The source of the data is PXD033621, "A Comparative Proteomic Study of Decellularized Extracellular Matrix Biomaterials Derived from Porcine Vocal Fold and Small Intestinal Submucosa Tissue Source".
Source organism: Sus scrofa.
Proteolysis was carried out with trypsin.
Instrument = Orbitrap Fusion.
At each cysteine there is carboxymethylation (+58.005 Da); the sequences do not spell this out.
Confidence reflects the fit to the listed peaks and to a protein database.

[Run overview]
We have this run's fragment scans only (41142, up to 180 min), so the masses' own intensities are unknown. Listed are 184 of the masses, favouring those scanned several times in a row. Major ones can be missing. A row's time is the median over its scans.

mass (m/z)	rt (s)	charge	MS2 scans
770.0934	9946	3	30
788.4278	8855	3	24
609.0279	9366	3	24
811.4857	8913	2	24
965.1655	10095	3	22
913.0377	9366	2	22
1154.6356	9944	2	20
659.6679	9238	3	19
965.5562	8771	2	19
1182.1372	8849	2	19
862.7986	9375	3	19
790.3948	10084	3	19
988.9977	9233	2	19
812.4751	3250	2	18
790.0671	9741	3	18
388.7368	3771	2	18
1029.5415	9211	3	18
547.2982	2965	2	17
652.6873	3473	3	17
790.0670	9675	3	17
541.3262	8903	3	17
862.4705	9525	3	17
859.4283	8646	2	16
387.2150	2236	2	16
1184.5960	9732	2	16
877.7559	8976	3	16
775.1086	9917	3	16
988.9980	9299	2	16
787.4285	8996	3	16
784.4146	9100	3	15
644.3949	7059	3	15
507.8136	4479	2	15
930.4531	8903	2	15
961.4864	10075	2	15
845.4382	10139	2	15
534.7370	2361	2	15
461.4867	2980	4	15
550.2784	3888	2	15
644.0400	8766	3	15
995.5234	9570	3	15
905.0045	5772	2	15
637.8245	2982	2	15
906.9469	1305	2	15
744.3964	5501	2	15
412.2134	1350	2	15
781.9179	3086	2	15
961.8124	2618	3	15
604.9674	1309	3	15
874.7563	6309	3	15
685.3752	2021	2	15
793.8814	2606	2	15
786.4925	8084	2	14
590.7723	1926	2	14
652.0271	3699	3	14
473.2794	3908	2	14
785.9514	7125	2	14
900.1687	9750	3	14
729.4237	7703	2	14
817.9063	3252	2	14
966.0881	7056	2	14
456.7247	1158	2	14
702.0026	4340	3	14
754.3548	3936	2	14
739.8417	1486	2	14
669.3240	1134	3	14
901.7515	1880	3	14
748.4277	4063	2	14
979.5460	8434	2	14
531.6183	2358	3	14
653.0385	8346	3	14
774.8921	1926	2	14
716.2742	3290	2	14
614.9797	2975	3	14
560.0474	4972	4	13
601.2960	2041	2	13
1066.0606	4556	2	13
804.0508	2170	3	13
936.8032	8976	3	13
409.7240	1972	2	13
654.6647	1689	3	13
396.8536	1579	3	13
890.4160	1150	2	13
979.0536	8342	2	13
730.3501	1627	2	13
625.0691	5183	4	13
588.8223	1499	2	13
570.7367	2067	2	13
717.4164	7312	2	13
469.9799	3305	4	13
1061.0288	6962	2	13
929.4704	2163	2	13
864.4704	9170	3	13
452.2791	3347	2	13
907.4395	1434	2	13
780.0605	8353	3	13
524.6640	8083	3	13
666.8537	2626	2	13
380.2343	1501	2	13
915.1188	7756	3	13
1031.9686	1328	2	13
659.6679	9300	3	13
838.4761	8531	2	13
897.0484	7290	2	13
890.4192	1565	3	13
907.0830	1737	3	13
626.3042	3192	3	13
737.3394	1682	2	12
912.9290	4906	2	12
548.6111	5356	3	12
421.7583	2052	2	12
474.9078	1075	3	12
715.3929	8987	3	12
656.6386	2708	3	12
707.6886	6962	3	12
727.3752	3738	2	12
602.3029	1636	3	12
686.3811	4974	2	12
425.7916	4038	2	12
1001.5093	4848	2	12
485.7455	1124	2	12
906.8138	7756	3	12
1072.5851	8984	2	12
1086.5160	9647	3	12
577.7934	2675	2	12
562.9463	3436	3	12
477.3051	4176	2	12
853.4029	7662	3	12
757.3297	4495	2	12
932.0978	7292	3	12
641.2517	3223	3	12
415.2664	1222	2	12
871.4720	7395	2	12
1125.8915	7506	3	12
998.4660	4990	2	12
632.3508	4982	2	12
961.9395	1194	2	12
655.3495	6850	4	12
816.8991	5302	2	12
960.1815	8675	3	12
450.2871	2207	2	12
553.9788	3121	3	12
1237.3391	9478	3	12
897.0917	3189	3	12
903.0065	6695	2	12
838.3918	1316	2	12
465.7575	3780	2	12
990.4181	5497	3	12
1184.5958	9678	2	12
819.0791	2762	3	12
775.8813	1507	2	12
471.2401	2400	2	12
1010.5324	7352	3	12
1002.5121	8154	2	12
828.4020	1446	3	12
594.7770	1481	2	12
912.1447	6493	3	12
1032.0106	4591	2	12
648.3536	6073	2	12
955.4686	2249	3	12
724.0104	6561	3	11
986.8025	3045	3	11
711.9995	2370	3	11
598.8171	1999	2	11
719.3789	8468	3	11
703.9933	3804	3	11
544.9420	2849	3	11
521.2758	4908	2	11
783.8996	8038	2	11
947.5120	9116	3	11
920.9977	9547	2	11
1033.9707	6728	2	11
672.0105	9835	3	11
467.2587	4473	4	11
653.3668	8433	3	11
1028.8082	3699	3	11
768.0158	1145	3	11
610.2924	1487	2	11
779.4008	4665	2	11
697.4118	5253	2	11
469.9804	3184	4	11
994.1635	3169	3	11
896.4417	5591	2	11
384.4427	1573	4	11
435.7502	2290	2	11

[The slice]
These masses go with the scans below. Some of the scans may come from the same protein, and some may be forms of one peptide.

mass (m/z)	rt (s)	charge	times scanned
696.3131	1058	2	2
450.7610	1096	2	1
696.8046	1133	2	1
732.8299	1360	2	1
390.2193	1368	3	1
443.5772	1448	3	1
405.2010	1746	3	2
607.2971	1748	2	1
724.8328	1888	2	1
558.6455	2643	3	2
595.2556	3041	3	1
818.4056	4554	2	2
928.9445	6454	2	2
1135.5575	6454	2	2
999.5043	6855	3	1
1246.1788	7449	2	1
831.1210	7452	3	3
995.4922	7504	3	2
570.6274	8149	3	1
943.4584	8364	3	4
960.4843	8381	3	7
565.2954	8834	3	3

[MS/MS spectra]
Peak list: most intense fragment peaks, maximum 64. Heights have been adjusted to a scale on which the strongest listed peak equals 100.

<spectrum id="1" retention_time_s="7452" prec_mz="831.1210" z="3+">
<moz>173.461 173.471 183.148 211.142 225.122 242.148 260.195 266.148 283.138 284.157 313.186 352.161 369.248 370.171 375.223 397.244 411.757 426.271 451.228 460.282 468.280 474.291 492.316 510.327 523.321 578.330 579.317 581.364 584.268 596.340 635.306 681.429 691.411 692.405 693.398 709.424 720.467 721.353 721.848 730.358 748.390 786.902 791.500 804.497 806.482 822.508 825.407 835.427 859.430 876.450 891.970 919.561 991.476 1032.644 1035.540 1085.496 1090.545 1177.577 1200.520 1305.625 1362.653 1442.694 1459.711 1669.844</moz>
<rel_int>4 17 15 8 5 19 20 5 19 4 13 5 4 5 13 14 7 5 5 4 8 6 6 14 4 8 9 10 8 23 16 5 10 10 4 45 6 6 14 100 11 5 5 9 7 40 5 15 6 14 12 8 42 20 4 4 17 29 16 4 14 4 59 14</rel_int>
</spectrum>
Annotation:
| m/z | ion |
|---|---|
| 260.195 | y2 |
| 375.223 | y3 |
| 474.291 | y4 |
| 635.306 | y5 |
| 748.390 | y6 |
| 876.450 | y7 |
| 991.476 | y8 |
| 1090.545 | y9 |
| 1177.577 | y10 |
| 1305.625 | y11 |
| 1362.653 | y12 |
| 1459.711 | y13 |
| 730.358 | y13 2+ |
| 786.902 | y14 2+ |
| 1669.844 | y15 |
| 835.427 | y15 2+ |
| 891.970 | y16 2+ |
| 242.148 | b2 |
| 313.186 | b3 |
| 596.340 | b6 |
| 709.424 | b7 |
| 822.508 | b8 |
| 919.561 | b9 |
| 1032.644 | b10 |
| 859.430 | y7-NH3 |
| 1442.694 | y13-NH3 |
| 721.353 | y13-H2O 2+ |
| 721.848 | y13-NH3 2+ |
| 225.122 | b2-NH3 |
| 578.330 | b6-H2O |
| 579.317 | b6-NH3 |
| 691.411 | b7-H2O |
| 804.497 | b8-H2O |
| 681.429 | a7 |
| 183.148 | int LP-CO |
| 211.142 | int LP |
| 283.138 | int PGQ |
| 370.171 | int PGQS |
| 397.244 | int PSVI |
| 510.327 | int PSVIL |
| 584.268 | int PGQSVD |
Possible peptides: {"IQAPSVILPLPGQSVDQLCVDLK": "very high"}

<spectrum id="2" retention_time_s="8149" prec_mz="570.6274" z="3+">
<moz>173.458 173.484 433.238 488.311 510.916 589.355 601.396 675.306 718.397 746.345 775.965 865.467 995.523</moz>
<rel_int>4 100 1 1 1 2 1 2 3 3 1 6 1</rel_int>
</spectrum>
Annotation:
| m/z | ion |
|---|---|
| 589.355 | y5 |
| 718.397 | y6 |
| 865.467 | y7 |
| 433.238 | y7 2+ |
| 675.306 | b6 |
| 746.345 | b7 |
Possible peptides: {"ADM[+15.9949]VIEAVFEELSLK": "high"}

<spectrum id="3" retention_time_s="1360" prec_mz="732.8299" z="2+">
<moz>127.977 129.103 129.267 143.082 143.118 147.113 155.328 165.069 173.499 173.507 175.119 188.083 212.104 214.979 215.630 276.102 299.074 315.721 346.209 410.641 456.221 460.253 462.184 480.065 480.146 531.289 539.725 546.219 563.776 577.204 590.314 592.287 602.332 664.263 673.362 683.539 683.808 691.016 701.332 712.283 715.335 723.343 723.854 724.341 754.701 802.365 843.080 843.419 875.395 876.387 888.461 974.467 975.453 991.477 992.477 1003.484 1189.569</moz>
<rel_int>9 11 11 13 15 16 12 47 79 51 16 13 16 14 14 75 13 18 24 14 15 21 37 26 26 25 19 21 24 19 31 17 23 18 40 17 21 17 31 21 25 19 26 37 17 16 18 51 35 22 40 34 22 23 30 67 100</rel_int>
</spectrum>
Annotation:
| m/z | ion |
|---|---|
| 147.113 | y1 |
| 346.209 | y3 |
| 460.253 | y4 |
| 531.289 | y5 |
| 602.332 | y6 |
| 673.362 | y7 |
| 888.461 | y9 |
| 1003.484 | y10 |
| 1189.569 | y11 |
| 276.102 | b2 |
| 462.184 | b3 |
| 577.204 | b4 |
| 129.103 | y1-H2O |
| 212.104 | b2-CH4SO |
Possible peptides: {"M[+15.9949]QWDSQAAANAQK": "very high"}

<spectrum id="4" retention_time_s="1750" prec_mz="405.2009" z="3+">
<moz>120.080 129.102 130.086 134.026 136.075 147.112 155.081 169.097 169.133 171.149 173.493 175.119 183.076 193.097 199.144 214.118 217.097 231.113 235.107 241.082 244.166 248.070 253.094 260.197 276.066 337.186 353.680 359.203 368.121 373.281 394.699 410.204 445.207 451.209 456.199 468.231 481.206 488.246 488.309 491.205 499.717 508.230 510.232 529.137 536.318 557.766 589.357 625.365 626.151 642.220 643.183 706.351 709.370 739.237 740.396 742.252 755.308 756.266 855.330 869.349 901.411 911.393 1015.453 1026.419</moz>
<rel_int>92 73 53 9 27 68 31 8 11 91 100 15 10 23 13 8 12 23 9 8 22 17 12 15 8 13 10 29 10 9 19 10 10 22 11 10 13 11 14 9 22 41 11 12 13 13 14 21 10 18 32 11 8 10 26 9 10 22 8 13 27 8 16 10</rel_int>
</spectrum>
Annotation:
| m/z | ion |
|---|---|
| 147.112 | y1 |
| 260.197 | y2 |
| 373.281 | y3 |
| 488.309 | y4 |
| 625.365 | y5 |
| 740.396 | y6 |
| 901.411 | y7 |
| 451.209 | y7 2+ |
| 1015.453 | y8 |
| 508.230 | y8 2+ |
| 557.766 | y9 2+ |
| 199.144 | b2 |
| 129.102 | y1-H2O |
| 130.086 | y1-NH3 |
| 499.717 | y8-NH3 2+ |
| 171.149 | a2 |
| 368.121 | int DHD |
| 481.206 | int DHDL |
| 529.137 | int CDHD |
Possible peptides: {"VVNCDHDLLK": "very high"}

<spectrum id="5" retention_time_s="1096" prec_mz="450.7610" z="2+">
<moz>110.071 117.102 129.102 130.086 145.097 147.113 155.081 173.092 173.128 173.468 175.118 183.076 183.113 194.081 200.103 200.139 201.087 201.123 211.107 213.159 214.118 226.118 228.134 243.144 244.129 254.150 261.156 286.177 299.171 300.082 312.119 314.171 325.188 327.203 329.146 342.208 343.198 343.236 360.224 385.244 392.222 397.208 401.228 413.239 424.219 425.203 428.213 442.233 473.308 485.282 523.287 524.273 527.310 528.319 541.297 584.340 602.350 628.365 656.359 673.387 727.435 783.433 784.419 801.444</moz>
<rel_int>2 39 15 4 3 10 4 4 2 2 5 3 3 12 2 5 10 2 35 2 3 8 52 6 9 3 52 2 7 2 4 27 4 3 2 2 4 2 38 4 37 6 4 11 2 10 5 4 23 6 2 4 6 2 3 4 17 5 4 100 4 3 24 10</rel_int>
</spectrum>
Annotation:
| m/z | ion |
|---|---|
| 147.113 | y1 |
| 261.156 | y2 |
| 360.224 | y3 |
| 473.308 | y4 |
| 602.350 | y5 |
| 673.387 | y6 |
| 801.444 | y7 |
| 401.228 | y7 2+ |
| 228.134 | b2 |
| 299.171 | b3 |
| 428.213 | b4 |
| 541.297 | b5 |
| 129.102 | y1-H2O |
| 130.086 | y1-NH3 |
| 243.144 | y2-H2O |
| 244.129 | y2-NH3 |
| 343.198 | y3-NH3 |
| 584.340 | y5-H2O |
| 656.359 | y6-NH3 |
| 783.433 | y7-H2O |
| 784.419 | y7-NH3 |
| 392.222 | y7-H2O 2+ |
| 211.107 | b2-NH3 |
| 523.287 | b5-H2O |
| 524.273 | b5-NH3 |
| 200.139 | a2 |
| 173.092 | int AE-CO |
| 183.076 | int AE-H2O |
| 200.103 | int QA |
| 201.087 | int AE |
| 213.159 | int IV |
| 214.118 | int VN |
| 314.171 | int AEI |
| 327.203 | int IVN |
| 329.146 | int QAE |
| 413.239 | int AEIV |
| 442.233 | int QAEI |
Possible peptides: {"VQAEIVNK": "very high"}

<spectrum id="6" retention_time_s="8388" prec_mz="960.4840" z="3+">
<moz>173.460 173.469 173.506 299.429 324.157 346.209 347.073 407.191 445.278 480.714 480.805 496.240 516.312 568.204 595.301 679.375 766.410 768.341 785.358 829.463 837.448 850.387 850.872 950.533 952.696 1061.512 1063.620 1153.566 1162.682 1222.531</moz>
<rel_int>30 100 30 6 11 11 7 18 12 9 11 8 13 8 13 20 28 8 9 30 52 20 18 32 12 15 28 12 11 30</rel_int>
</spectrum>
Annotation:
| m/z | ion |
|---|---|
| 346.209 | y3 |
| 445.278 | y4 |
| 516.312 | y5 |
| 679.375 | y6 |
| 766.410 | y7 |
| 837.448 | y8 |
| 950.533 | y9 |
| 1063.620 | y10 |
| 1162.682 | y11 |
| 829.463 | y16 2+ |
| 785.358 | b7 |
| 1061.512 | b9 |
| 1222.531 | b10 |
| 768.341 | b7-NH3 |
| 324.157 | int PPE |
| 496.240 | int PPETA |
Possible peptides: {"EAILNDEIYCPPETAVLLASYAVQAK": "high"}

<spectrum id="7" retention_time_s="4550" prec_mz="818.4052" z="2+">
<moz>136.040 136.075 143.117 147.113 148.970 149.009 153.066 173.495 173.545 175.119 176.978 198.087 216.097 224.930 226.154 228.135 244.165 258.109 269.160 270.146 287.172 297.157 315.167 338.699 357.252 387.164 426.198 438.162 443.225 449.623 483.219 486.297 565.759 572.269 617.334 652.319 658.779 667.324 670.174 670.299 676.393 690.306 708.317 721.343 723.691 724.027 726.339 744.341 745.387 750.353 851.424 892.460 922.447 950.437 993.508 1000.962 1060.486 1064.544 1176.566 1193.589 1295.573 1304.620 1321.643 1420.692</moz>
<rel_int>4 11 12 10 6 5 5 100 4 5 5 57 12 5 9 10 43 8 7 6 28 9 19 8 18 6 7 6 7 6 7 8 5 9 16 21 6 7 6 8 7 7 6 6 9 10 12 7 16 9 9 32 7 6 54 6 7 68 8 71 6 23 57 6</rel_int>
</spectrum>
Annotation:
| m/z | ion |
|---|---|
| 147.113 | y1 |
| 244.165 | y2 |
| 357.252 | y3 |
| 486.297 | y4 |
| 617.334 | y5 |
| 745.387 | y6 |
| 892.460 | y7 |
| 993.508 | y8 |
| 1064.544 | y9 |
| 1193.589 | y10 |
| 1321.643 | y11 |
| 216.097 | b3 |
| 315.167 | b4 |
| 443.225 | b5 |
| 572.269 | b6 |
| 226.154 | y2-H2O |
| 1176.566 | y10-NH3 |
| 1304.620 | y11-NH3 |
| 652.319 | y11-H2O 2+ |
| 198.087 | b3-H2O |
| 297.157 | b4-H2O |
| 426.198 | b5-NH3 |
| 726.339 | b8-H2O |
| 287.172 | a4 |
| 228.135 | int VQ |
| 258.109 | int QE |
Possible peptides: {"GSAVQEATFQMELPK": "very high"}

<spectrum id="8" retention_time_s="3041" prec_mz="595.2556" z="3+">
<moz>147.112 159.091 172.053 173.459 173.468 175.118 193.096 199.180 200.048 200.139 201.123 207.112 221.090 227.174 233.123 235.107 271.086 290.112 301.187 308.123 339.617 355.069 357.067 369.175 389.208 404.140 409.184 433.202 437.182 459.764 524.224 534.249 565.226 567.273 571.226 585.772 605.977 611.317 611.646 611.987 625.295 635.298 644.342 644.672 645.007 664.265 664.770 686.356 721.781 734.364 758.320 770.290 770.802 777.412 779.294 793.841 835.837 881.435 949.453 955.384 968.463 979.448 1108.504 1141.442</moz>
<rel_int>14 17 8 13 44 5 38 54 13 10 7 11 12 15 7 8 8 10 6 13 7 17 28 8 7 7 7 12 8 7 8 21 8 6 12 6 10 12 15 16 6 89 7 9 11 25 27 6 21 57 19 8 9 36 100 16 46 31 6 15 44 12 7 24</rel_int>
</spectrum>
Annotation:
| m/z | ion |
|---|---|
| 147.112 | y1 |
| 565.226 | y5 |
| 955.384 | y8 |
| 1141.442 | y10 |
| 571.226 | y10 2+ |
| 664.265 | y11 2+ |
| 721.781 | y12 2+ |
| 779.294 | y13 2+ |
| 835.837 | y14 2+ |
| 227.174 | b2 |
| 770.290 | y13-H2O 2+ |
| 625.295 | b5-H2O |
| 199.180 | a2 |
| 159.091 | Imm-W |
| 664.770 | y11 2+ isotope |
Possible peptides: {"ILDDWGETCKGCAEK": "very high"}

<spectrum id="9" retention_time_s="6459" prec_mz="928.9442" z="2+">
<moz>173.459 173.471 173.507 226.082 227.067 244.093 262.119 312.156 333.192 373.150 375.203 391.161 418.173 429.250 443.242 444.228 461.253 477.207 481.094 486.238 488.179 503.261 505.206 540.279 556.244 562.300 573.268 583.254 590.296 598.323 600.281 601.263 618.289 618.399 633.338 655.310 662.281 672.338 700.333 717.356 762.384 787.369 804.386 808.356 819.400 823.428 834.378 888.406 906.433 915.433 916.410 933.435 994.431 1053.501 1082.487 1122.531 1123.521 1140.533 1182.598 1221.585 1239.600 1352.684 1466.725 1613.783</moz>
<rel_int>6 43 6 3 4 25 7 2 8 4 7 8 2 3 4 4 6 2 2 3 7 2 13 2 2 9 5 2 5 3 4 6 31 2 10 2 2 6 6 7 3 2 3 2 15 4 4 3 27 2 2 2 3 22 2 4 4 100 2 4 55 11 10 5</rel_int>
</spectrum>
Annotation:
| m/z | ion |
|---|---|
| 333.192 | y2 |
| 461.253 | y3 |
| 562.300 | y4 |
| 633.338 | y5 |
| 762.384 | y6 |
| 819.400 | y7 |
| 906.433 | y8 |
| 1053.501 | y9 |
| 1140.533 | y10 |
| 1239.600 | y11 |
| 1352.684 | y12 |
| 1466.725 | y13 |
| 1613.783 | y14 |
| 244.093 | b2 |
| 391.161 | b3 |
| 505.206 | b4 |
| 618.289 | b5 |
| 717.356 | b6 |
| 804.386 | b7 |
| 443.242 | y3-H2O |
| 444.228 | y3-NH3 |
| 1122.531 | y10-H2O |
| 1221.585 | y11-H2O |
| 226.082 | b2-H2O |
| 227.067 | b2-NH3 |
| 373.150 | b3-H2O |
| 488.179 | b4-NH3 |
| 600.281 | b5-H2O |
| 601.263 | b5-NH3 |
| 700.333 | b6-NH3 |
| 787.369 | b7-NH3 |
| 477.207 | a4 |
| 590.296 | a5 |
| 262.119 | int FN |
| 375.203 | int FNL |
| 503.261 | int QFNL |
Possible peptides: {"DQFNLVSFSGEATQWK": "very high"}

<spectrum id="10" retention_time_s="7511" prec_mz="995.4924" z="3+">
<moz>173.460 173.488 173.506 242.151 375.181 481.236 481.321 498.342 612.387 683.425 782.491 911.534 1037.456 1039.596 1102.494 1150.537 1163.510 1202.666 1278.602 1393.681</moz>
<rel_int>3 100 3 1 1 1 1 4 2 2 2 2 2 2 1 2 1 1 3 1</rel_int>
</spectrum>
Annotation:
| m/z | ion |
|---|---|
| 498.342 | y4 |
| 612.387 | y5 |
| 683.425 | y6 |
| 782.491 | y7 |
| 911.534 | y8 |
| 1039.596 | y9 |
| 1202.666 | y10 |
| 1037.456 | b9 |
| 1150.537 | b10 |
| 1278.602 | b11 |
| 481.321 | y4-NH3 |
Possible peptides: {"RIYEDSDSALQLEDFYQEVANPLLR": "high"}

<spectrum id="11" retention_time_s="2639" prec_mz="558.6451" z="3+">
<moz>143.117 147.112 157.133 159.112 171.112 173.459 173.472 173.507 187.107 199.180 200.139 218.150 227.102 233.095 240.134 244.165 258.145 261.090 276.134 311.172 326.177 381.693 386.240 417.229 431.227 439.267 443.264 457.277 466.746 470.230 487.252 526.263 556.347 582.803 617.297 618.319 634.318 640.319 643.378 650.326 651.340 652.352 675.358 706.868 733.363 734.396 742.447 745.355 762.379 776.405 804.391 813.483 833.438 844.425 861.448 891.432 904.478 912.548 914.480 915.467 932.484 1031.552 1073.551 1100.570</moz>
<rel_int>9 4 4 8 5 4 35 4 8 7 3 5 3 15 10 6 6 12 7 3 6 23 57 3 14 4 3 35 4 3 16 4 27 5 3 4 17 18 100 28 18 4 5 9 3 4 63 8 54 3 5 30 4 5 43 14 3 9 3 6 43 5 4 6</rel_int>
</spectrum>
Annotation:
| m/z | ion |
|---|---|
| 147.112 | y1 |
| 218.150 | y2 |
| 386.240 | y4 |
| 457.277 | y5 |
| 556.347 | y6 |
| 643.378 | y7 |
| 742.447 | y8 |
| 813.483 | y9 |
| 912.548 | y10 |
| 487.252 | b4 |
| 634.318 | b5 |
| 762.379 | b6 |
| 381.693 | b6 2+ |
| 861.448 | b7 |
| 431.227 | b7 2+ |
| 932.484 | b8 |
| 466.746 | b8 2+ |
| 1031.552 | b9 |
| 200.139 | y2-H2O |
| 470.230 | b4-NH3 |
| 617.297 | b5-NH3 |
| 745.355 | b6-NH3 |
| 844.425 | b7-NH3 |
| 914.480 | b8-H2O |
| 1100.570 | b10-H2O |
| 143.117 | int VA-CO |
| 159.112 | int VS-CO |
| 171.112 | int VA |
| 187.107 | int VS |
| 240.134 | int APA |
| 258.145 | int AVS |
| 276.134 | int QF |
| 311.172 | int APAA |
Possible peptides: {"KTEQFQVAVSVAPAAK": "very high"}

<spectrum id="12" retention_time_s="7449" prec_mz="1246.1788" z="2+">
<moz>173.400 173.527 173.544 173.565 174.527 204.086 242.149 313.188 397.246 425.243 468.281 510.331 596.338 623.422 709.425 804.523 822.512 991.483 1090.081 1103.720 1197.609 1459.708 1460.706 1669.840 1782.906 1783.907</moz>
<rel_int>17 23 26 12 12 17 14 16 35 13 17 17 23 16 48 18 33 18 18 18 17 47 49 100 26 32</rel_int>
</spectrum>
Same neutral mass as scan 1, at another charge and at about the same time. Recurring here: that scan's b2, b3, b6, b7, b8, y8, y13 and y15.
Annotation:
| m/z | ion |
|---|---|
| 991.483 | y8 |
| 1459.708 | y13 |
| 1669.840 | y15 |
| 1782.906 | y16 |
| 1090.081 | y20 2+ |
| 242.149 | b2 |
| 313.188 | b3 |
| 596.338 | b6 |
| 709.425 | b7 |
| 822.512 | b8 |
| 397.246 | int PSVI |
| 510.331 | int PSVIL |
| 1460.706 | y13 isotope |
| 1783.907 | y16 isotope |
Possible peptides: {"IQAPSVILPLPGQSVDQLCVDLK": "high"}

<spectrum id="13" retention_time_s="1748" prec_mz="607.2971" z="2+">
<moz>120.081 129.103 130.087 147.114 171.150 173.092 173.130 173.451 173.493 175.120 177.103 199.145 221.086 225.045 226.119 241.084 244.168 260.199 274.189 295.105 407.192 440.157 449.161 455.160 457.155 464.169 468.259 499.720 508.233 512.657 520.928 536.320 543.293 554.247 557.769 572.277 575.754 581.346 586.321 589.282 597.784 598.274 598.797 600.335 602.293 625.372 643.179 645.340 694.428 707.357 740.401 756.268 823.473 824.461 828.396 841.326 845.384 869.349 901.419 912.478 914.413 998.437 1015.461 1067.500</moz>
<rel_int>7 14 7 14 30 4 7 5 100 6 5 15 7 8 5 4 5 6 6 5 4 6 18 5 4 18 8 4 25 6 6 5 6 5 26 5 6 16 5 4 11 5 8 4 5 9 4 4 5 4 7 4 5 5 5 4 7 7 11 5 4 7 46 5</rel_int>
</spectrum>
Same neutral mass as scan 4, in a different charge state and at about the same time. The peaks in common include that scan's y1, y2, y5, y6, y7, y8, y8 2+ and y9 2+.
Annotation:
| m/z | ion |
|---|---|
| 147.114 | y1 |
| 260.199 | y2 |
| 625.372 | y5 |
| 740.401 | y6 |
| 901.419 | y7 |
| 1015.461 | y8 |
| 508.233 | y8 2+ |
| 557.769 | y9 2+ |
| 199.145 | b2 |
| 841.326 | b7 |
| 1067.500 | b9 |
| 129.103 | y1-H2O |
| 130.087 | y1-NH3 |
| 998.437 | y8-NH3 |
| 499.720 | y8-NH3 2+ |
| 171.150 | a2 |
| 598.797 | precursor-NH3 2+ |
Possible peptides: {"VVNCDHDLLK": "very high"}

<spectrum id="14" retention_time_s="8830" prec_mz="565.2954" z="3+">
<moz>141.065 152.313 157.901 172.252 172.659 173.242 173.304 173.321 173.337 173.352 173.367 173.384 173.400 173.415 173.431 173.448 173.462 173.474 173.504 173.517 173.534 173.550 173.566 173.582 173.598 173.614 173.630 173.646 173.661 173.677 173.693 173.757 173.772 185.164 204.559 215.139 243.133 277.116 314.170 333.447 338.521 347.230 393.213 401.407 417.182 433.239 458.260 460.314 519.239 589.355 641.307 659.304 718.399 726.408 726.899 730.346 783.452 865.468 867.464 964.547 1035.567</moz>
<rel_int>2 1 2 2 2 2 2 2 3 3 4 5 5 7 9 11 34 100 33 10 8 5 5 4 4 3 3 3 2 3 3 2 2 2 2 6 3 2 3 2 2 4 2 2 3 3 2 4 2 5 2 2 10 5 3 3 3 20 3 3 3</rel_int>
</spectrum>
Relative to scan 2, this peptide measures about 16.00 Da lighter. Recurring here: that scan's y5, y6, y7 and y7 2+. Moved by the same mass: that scan's b6 to 659.304, b7 to 730.346.
Annotation:
| m/z | ion |
|---|---|
| 347.230 | y3 |
| 460.314 | y4 |
| 589.355 | y5 |
| 718.399 | y6 |
| 865.468 | y7 |
| 433.239 | y7 2+ |
| 964.547 | y8 |
| 1035.567 | y9 |
| 417.182 | b4 |
| 659.304 | b6 |
| 730.346 | b7 |
Possible peptides: {"ADMVIEAVFEELSLK": "very high"}

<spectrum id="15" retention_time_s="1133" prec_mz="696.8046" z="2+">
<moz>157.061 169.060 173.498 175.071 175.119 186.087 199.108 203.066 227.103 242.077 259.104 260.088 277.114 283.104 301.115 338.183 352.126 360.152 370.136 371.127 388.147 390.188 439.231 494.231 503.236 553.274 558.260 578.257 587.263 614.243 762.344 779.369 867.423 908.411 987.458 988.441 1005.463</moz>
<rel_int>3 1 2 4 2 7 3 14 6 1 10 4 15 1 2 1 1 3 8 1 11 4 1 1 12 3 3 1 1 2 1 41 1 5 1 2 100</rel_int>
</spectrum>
Annotation:
| m/z | ion |
|---|---|
| 175.119 | y1 |
| 338.183 | y2 |
| 439.231 | y3 |
| 553.274 | y4 |
| 779.369 | y6 |
| 390.188 | y6 2+ |
| 908.411 | y7 |
| 1005.463 | y8 |
| 503.236 | y8 2+ |
| 203.066 | b2 |
| 260.088 | b3 |
| 388.147 | b4 |
| 614.243 | b6 |
| 762.344 | y6-NH3 |
| 987.458 | y8-H2O |
| 988.441 | y8-NH3 |
| 494.231 | y8-H2O 2+ |
| 558.260 | y9-H2O 2+ |
| 587.263 | y10-NH3 2+ |
| 242.077 | b3-H2O |
| 370.136 | b4-H2O |
| 175.071 | a2 |
| 360.152 | a4 |
| 186.087 | int GQ |
| 199.108 | int PE-CO |
| 227.103 | int PE |
| 301.115 | int N[+0.9840]GQ |
Possible peptides: {"SN[+0.9840]GQPEPENTYR": "very high"}

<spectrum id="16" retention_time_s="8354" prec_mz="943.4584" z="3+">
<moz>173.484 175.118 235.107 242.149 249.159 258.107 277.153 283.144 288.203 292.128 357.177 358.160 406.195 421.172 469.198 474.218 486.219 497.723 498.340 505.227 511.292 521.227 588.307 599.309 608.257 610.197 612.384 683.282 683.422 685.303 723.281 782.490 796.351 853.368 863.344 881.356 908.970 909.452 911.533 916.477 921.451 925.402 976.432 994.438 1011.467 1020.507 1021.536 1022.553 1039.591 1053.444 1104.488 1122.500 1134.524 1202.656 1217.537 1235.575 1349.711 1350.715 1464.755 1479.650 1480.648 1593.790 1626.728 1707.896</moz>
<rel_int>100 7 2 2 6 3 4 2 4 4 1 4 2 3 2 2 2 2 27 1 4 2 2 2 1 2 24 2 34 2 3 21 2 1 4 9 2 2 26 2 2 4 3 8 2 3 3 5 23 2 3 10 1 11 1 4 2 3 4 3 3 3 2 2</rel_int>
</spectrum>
Compared with scan 10, this peptide measures about 156.10 Da lighter. Recurring here: scan 10's y4, y5, y6, y7, y8, y9 and y10. Moved by the same mass: scan 10's b9 to 881.356 (b8 here), b10 to 994.438 (b9 here), b11 to 1122.500 (b10 here).
Annotation:
| m/z | ion |
|---|---|
| 175.118 | y1 |
| 288.203 | y2 |
| 498.340 | y4 |
| 612.384 | y5 |
| 683.422 | y6 |
| 782.490 | y7 |
| 911.533 | y8 |
| 1039.591 | y9 |
| 1202.656 | y10 |
| 1349.711 | y11 |
| 1464.755 | y12 |
| 1593.790 | y13 |
| 277.153 | b2 |
| 406.195 | b3 |
| 521.227 | b4 |
| 608.257 | b5 |
| 723.281 | b6 |
| 881.356 | b8 |
| 994.438 | b9 |
| 1122.500 | b10 |
| 1235.575 | b11 |
| 1479.650 | b13 |
| 1626.728 | b14 |
| 1022.553 | y9-NH3 |
| 511.292 | y9-H2O 2+ |
| 908.970 | y15-H2O 2+ |
| 909.452 | y15-NH3 2+ |
| 863.344 | b8-H2O |
| 976.432 | b9-H2O |
| 1104.488 | b10-H2O |
| 249.159 | a2 |
| 242.149 | int LQ |
| 258.107 | int QE |
| 292.128 | int YQ |
| 357.177 | int QEV |
| 358.160 | int LED |
| 421.172 | int YQE |
| 486.219 | int QLED |
| 505.227 | int LEDF |
| 1350.715 | y11 isotope |
| 1480.648 | b13 isotope |
Possible peptides: {"IYEDSDSALQLEDFYQEVANPLLR": "very high"}

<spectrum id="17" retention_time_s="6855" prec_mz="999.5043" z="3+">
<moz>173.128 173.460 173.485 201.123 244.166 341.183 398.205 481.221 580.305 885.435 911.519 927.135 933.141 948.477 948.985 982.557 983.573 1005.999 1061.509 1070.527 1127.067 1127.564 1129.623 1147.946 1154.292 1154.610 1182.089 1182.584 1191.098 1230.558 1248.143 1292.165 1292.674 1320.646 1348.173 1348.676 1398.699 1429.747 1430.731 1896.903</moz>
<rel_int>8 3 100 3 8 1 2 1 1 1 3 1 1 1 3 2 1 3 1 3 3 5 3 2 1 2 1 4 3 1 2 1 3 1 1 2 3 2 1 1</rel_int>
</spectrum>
Annotation:
| m/z | ion |
|---|---|
| 244.166 | y2 |
| 911.519 | y9 |
| 982.557 | y10 |
| 1129.623 | y11 |
| 1292.674 | y12 |
| 1429.747 | y13 |
| 948.477 | y17 2+ |
| 1005.999 | y18 2+ |
| 1070.527 | y19 2+ |
| 1127.067 | y20 2+ |
| 1191.098 | y21 2+ |
| 1348.173 | y25 2+ |
| 1398.699 | y26 2+ |
| 201.123 | b2 |
| 1320.646 | b25 2+ |
| 1061.509 | y19-H2O 2+ |
| 1182.089 | y21-H2O 2+ |
| 1182.584 | y21-NH3 2+ |
| 341.183 | b4-H2O |
| 398.205 | b5-H2O |
| 173.128 | a2 |
| 948.985 | y17 2+ isotope |
| 1127.564 | y20 2+ isotope |
| 1348.676 | y25 2+ isotope |
Possible peptides: {"TVTGGSIQIEN[+0.9840]GYFVHYFAPEGLSAIPK": "moderate"}

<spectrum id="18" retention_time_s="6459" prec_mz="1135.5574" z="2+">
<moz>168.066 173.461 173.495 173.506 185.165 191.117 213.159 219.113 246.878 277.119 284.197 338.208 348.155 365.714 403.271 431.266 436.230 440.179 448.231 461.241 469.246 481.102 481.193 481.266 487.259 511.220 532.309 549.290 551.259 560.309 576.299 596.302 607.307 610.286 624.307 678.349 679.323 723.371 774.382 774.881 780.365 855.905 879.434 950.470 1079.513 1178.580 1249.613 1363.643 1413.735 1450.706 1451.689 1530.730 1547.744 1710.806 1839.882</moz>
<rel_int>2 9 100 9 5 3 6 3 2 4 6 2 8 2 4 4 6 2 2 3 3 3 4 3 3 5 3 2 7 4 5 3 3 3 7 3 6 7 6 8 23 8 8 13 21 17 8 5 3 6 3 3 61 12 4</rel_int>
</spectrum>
Annotation:
| m/z | ion |
|---|---|
| 436.230 | y3 |
| 551.259 | y4 |
| 679.323 | y5 |
| 780.365 | y6 |
| 879.434 | y7 |
| 950.470 | y8 |
| 1079.513 | y9 |
| 1178.580 | y10 |
| 1249.613 | y11 |
| 1450.706 | y13 |
| 1547.744 | y14 |
| 774.382 | y14 2+ |
| 1710.806 | y15 |
| 855.905 | y15 2+ |
| 213.159 | b2 |
| 284.197 | b3 |
| 431.266 | b4 |
| 560.309 | b5 |
| 723.371 | b6 |
| 1530.730 | y14-NH3 |
| 185.165 | a2 |
| 403.271 | a4 |
| 191.117 | int AF-CO |
| 219.113 | int AF |
| 277.119 | int FE |
| 348.155 | int AFE |
| 440.179 | int FEY |
| 511.220 | int AFEY |
| 774.881 | y14 2+ isotope |
Possible peptides: {"LVAFEYPSNAVEAVTQDNFR": "very high"}

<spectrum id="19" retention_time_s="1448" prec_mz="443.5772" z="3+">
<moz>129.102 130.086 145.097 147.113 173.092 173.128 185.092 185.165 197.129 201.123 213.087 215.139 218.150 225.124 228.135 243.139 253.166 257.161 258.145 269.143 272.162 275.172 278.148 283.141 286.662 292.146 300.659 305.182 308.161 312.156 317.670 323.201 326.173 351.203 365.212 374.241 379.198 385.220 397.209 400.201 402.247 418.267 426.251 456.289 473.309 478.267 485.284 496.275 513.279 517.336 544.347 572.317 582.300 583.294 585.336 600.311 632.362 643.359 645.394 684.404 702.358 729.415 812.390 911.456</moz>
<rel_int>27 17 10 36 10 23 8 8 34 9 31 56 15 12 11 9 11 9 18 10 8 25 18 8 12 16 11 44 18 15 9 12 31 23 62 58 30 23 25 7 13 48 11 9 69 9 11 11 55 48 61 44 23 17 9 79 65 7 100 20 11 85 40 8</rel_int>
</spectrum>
Annotation:
| m/z | ion |
|---|---|
| 147.113 | y1 |
| 218.150 | y2 |
| 305.182 | y3 |
| 418.267 | y4 |
| 517.336 | y5 |
| 632.362 | y6 |
| 729.415 | y7 |
| 365.212 | y7 2+ |
| 385.220 | b3 |
| 513.279 | b4 |
| 600.311 | b5 |
| 300.659 | b5 2+ |
| 812.390 | b7 |
| 911.456 | b8 |
| 129.102 | y1-H2O |
| 130.086 | y1-NH3 |
| 201.123 | y2-NH3 |
| 253.166 | b2-NH3 |
| 582.300 | b5-H2O |
| 292.146 | b5-NH3 2+ |
| 485.284 | a4 |
| 572.317 | a5 |
| 185.092 | int SP |
| 213.087 | int PD |
| 272.162 | int LSA |
| 312.156 | int PDV |
Possible peptides: {"LRDQSPDVLSAK": "very high"}

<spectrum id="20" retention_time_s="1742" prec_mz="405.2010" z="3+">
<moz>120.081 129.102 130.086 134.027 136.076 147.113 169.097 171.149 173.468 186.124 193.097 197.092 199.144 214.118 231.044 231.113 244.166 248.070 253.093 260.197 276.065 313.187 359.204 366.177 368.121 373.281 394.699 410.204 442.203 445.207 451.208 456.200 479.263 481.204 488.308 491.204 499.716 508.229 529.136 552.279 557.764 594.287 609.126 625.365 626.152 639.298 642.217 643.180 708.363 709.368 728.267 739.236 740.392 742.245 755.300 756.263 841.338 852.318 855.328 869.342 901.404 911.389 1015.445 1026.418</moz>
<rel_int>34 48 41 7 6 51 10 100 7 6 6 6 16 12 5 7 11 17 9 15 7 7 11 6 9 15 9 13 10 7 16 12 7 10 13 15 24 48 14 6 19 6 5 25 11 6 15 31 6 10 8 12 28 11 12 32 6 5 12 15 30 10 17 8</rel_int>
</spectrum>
Same precursor as scan 4 and at about the same time. Shared peaks include scan 4's y4, y5, y6, y7, y7 2+, y8, y8 2+ and y9 2+.
Annotation:
| m/z | ion |
|---|---|
| 147.113 | y1 |
| 260.197 | y2 |
| 373.281 | y3 |
| 488.308 | y4 |
| 625.365 | y5 |
| 740.392 | y6 |
| 901.404 | y7 |
| 451.208 | y7 2+ |
| 1015.445 | y8 |
| 508.229 | y8 2+ |
| 557.764 | y9 2+ |
| 199.144 | b2 |
| 313.187 | b3 |
| 129.102 | y1-H2O |
| 130.086 | y1-NH3 |
| 442.203 | y7-H2O 2+ |
| 499.716 | y8-NH3 2+ |
| 171.149 | a2 |
| 186.124 | int VN-CO |
| 214.118 | int VN |
| 248.070 | int NC-CO |
| 253.093 | int DH |
| 276.065 | int NC |
| 366.177 | int HDL |
| 368.121 | int DHD |
| 479.263 | int HDLL |
| 481.204 | int DHDL |
| 529.136 | int CDHD |
Possible peptides: {"VVNCDHDLLK": "very high"}

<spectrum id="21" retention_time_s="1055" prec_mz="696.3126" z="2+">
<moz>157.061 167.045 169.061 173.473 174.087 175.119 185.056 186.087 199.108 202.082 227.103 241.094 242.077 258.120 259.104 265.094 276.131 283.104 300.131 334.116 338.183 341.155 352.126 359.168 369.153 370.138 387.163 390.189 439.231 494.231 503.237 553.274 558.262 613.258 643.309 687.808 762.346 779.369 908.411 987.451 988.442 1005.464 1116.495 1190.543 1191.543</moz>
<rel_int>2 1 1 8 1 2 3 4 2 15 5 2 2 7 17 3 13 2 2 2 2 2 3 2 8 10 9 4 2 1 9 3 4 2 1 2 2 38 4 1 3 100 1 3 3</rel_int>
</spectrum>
Against scan 15, the neutral mass is about 0.98 Da lighter. Shared peaks include scan 15's y2, y3, y4, y6, y6 2+, y7, y8 and y8 2+. Shifted by that mass: that scan's b2 to 202.082, b3 to 259.104, b4 to 387.163, b6 to 613.258.
Annotation:
| m/z | ion |
|---|---|
| 175.119 | y1 |
| 338.183 | y2 |
| 439.231 | y3 |
| 553.274 | y4 |
| 779.369 | y6 |
| 390.189 | y6 2+ |
| 908.411 | y7 |
| 1005.464 | y8 |
| 503.237 | y8 2+ |
| 1190.543 | y10 |
| 202.082 | b2 |
| 259.104 | b3 |
| 387.163 | b4 |
| 613.258 | b6 |
| 762.346 | y6-NH3 |
| 987.451 | y8-H2O |
| 988.442 | y8-NH3 |
| 494.231 | y8-H2O 2+ |
| 1116.495 | y9-NH3 |
| 558.262 | y9-H2O 2+ |
| 185.056 | b2-NH3 |
| 241.094 | b3-H2O |
| 242.077 | b3-NH3 |
| 369.153 | b4-H2O |
| 370.138 | b4-NH3 |
| 174.087 | a2 |
| 359.168 | a4 |
| 186.087 | int GQ |
| 199.108 | int PE-CO |
| 227.103 | int PE |
| 300.131 | int NGQ |
| 1191.543 | y10 isotope |
Possible peptides: {"SNGQPEPENTYR": "very high"}

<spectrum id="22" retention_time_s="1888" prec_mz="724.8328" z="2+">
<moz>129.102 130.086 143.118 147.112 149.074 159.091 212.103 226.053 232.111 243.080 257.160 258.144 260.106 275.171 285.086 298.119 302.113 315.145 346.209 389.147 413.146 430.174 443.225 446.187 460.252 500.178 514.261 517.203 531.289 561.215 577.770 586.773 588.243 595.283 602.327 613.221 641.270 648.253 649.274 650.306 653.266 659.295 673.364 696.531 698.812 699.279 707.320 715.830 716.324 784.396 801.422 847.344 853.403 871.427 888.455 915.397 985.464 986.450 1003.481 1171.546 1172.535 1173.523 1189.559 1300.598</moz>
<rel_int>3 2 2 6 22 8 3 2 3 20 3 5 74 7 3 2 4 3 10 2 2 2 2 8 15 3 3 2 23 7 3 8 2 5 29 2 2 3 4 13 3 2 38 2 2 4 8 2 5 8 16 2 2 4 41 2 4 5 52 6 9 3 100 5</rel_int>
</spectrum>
Compared with scan 3, this peptide measures about 15.99 Da lighter. Recurring here: that scan's y3, y4, y5, y6, y7, y9, y10 and y11. Shifted by that mass: that scan's b2 to 260.106, b3 to 446.187, b4 to 561.215.
Annotation:
| m/z | ion |
|---|---|
| 147.112 | y1 |
| 275.171 | y2 |
| 346.209 | y3 |
| 460.252 | y4 |
| 531.289 | y5 |
| 602.327 | y6 |
| 673.364 | y7 |
| 801.422 | y8 |
| 888.455 | y9 |
| 1003.481 | y10 |
| 1189.559 | y11 |
| 595.283 | y11 2+ |
| 260.106 | b2 |
| 446.187 | b3 |
| 561.215 | b4 |
| 847.344 | b7 |
| 129.102 | y1-H2O |
| 130.086 | y1-NH3 |
| 257.160 | y2-H2O |
| 258.144 | y2-NH3 |
| 443.225 | y4-NH3 |
| 514.261 | y5-NH3 |
| 784.396 | y8-NH3 |
| 871.427 | y9-NH3 |
| 985.464 | y10-H2O |
| 986.450 | y10-NH3 |
| 1171.546 | y11-H2O |
| 1172.535 | y11-NH3 |
| 586.773 | y11-NH3 2+ |
| 1300.598 | y12-NH3 |
| 650.306 | y12-H2O 2+ |
| 243.080 | b2-NH3 |
| 232.111 | a2 |
| 715.830 | precursor-H2O 2+ |
| 716.324 | precursor-NH3 2+ |
| 302.113 | int WD |
| 315.145 | int QW |
| 389.147 | int WDS |
| 430.174 | int QWD |
| 517.203 | int QWDS |
| 159.091 | Imm-W |
Possible peptides: {"MQWDSQAAANAQK": "very high"}

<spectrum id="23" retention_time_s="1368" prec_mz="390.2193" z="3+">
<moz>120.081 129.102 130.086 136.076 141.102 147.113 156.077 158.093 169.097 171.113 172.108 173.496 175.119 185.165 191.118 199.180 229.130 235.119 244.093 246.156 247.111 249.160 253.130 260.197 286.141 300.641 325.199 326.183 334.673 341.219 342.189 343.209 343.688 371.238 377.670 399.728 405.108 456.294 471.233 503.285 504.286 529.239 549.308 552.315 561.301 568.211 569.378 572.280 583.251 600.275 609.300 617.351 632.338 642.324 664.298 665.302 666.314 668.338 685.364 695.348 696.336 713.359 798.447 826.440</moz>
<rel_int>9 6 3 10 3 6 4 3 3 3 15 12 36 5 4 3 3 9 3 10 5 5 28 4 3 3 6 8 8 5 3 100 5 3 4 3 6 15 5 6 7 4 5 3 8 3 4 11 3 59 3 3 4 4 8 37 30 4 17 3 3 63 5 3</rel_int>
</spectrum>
Annotation:
| m/z | ion |
|---|---|
| 175.119 | y1 |
| 246.156 | y2 |
| 343.209 | y3 |
| 172.108 | y3 2+ |
| 456.294 | y4 |
| 569.378 | y5 |
| 549.308 | y9 2+ |
| 342.189 | b3 |
| 471.233 | b4 |
| 600.275 | b5 |
| 300.641 | b5 2+ |
| 713.359 | b6 |
| 826.440 | b7 |
| 229.130 | y2-NH3 |
| 325.199 | y3-H2O |
| 326.183 | y3-NH3 |
| 583.251 | b5-NH3 |
| 695.348 | b6-H2O |
| 696.336 | b6-NH3 |
| 158.093 | a2 |
| 572.280 | a5 |
| 685.364 | a6 |
| 798.447 | a7 |
| 141.102 | int PA-CO |
| 169.097 | int PA |
| 529.239 | int NREE |
Possible peptides: {"ANREELLPAR": "very high"}

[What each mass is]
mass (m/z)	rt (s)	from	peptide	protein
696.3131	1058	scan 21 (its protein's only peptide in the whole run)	SNGQPEPENTYR	IGHG (rests on one peptide)
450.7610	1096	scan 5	VQAEIVNK	CRISP3
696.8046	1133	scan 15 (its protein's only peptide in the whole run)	SN[+0.9840]GQPEPENTYR	IGHG (rests on one peptide)
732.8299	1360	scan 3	M[+15.9949]QWDSQAAANAQK	CRISP3
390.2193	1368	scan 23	ANREELLPAR	ITIH4
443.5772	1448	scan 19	LRDQSPDVLSAK	ITIH4
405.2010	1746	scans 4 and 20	VVNCDHDLLK	CRISP3
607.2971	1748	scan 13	VVNCDHDLLK	CRISP3
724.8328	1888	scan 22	MQWDSQAAANAQK	CRISP3
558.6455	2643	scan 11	KTEQFQVAVSVAPAAK	ITIH4
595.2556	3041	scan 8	ILDDWGETCKGCAEK	MANF
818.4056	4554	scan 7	GSAVQEATFQMELPK	ITIH4
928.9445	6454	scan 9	DQFNLVSFSGEATQWK	a variant or close relative of ITIH4
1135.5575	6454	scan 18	LVAFEYPSNAVEAVTQDNFR	a variant or close relative of ITIH4
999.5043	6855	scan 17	TVTGGSIQIEN[+0.9840]GYFVHYFAPEGLSAIPK (uncertain)	a variant or close relative of ITIH4, if the peptide is right
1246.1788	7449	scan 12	IQAPSVILPLPGQSVDQLCVDLK	ITIH4
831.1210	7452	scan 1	IQAPSVILPLPGQSVDQLCVDLK	ITIH4
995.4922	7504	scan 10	RIYEDSDSALQLEDFYQEVANPLLR	ITIH4
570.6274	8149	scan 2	ADM[+15.9949]VIEAVFEELSLK	HADHA
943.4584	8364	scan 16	IYEDSDSALQLEDFYQEVANPLLR	ITIH4
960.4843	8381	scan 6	EAILNDEIYCPPETAVLLASYAVQAK	RDX
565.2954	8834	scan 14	ADMVIEAVFEELSLK	HADHA

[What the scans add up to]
- Scans 1, 7, 9, 10, 11, 12, 16, 18, 19 and 23: 9 peptides of Inter-alpha-trypsin inhibitor heavy chain H4 (ITIH4, P79263) or of its close relatives. Scan 17 may belong here too.
- Scans 3, 4, 5, 13, 20 and 22: 3 peptides of Cysteine rich secretory protein 3 (CRISP3, A0A8D1PUK4). These scans cover residues 37-44, 62-74 and 222-231 of its 245 residues.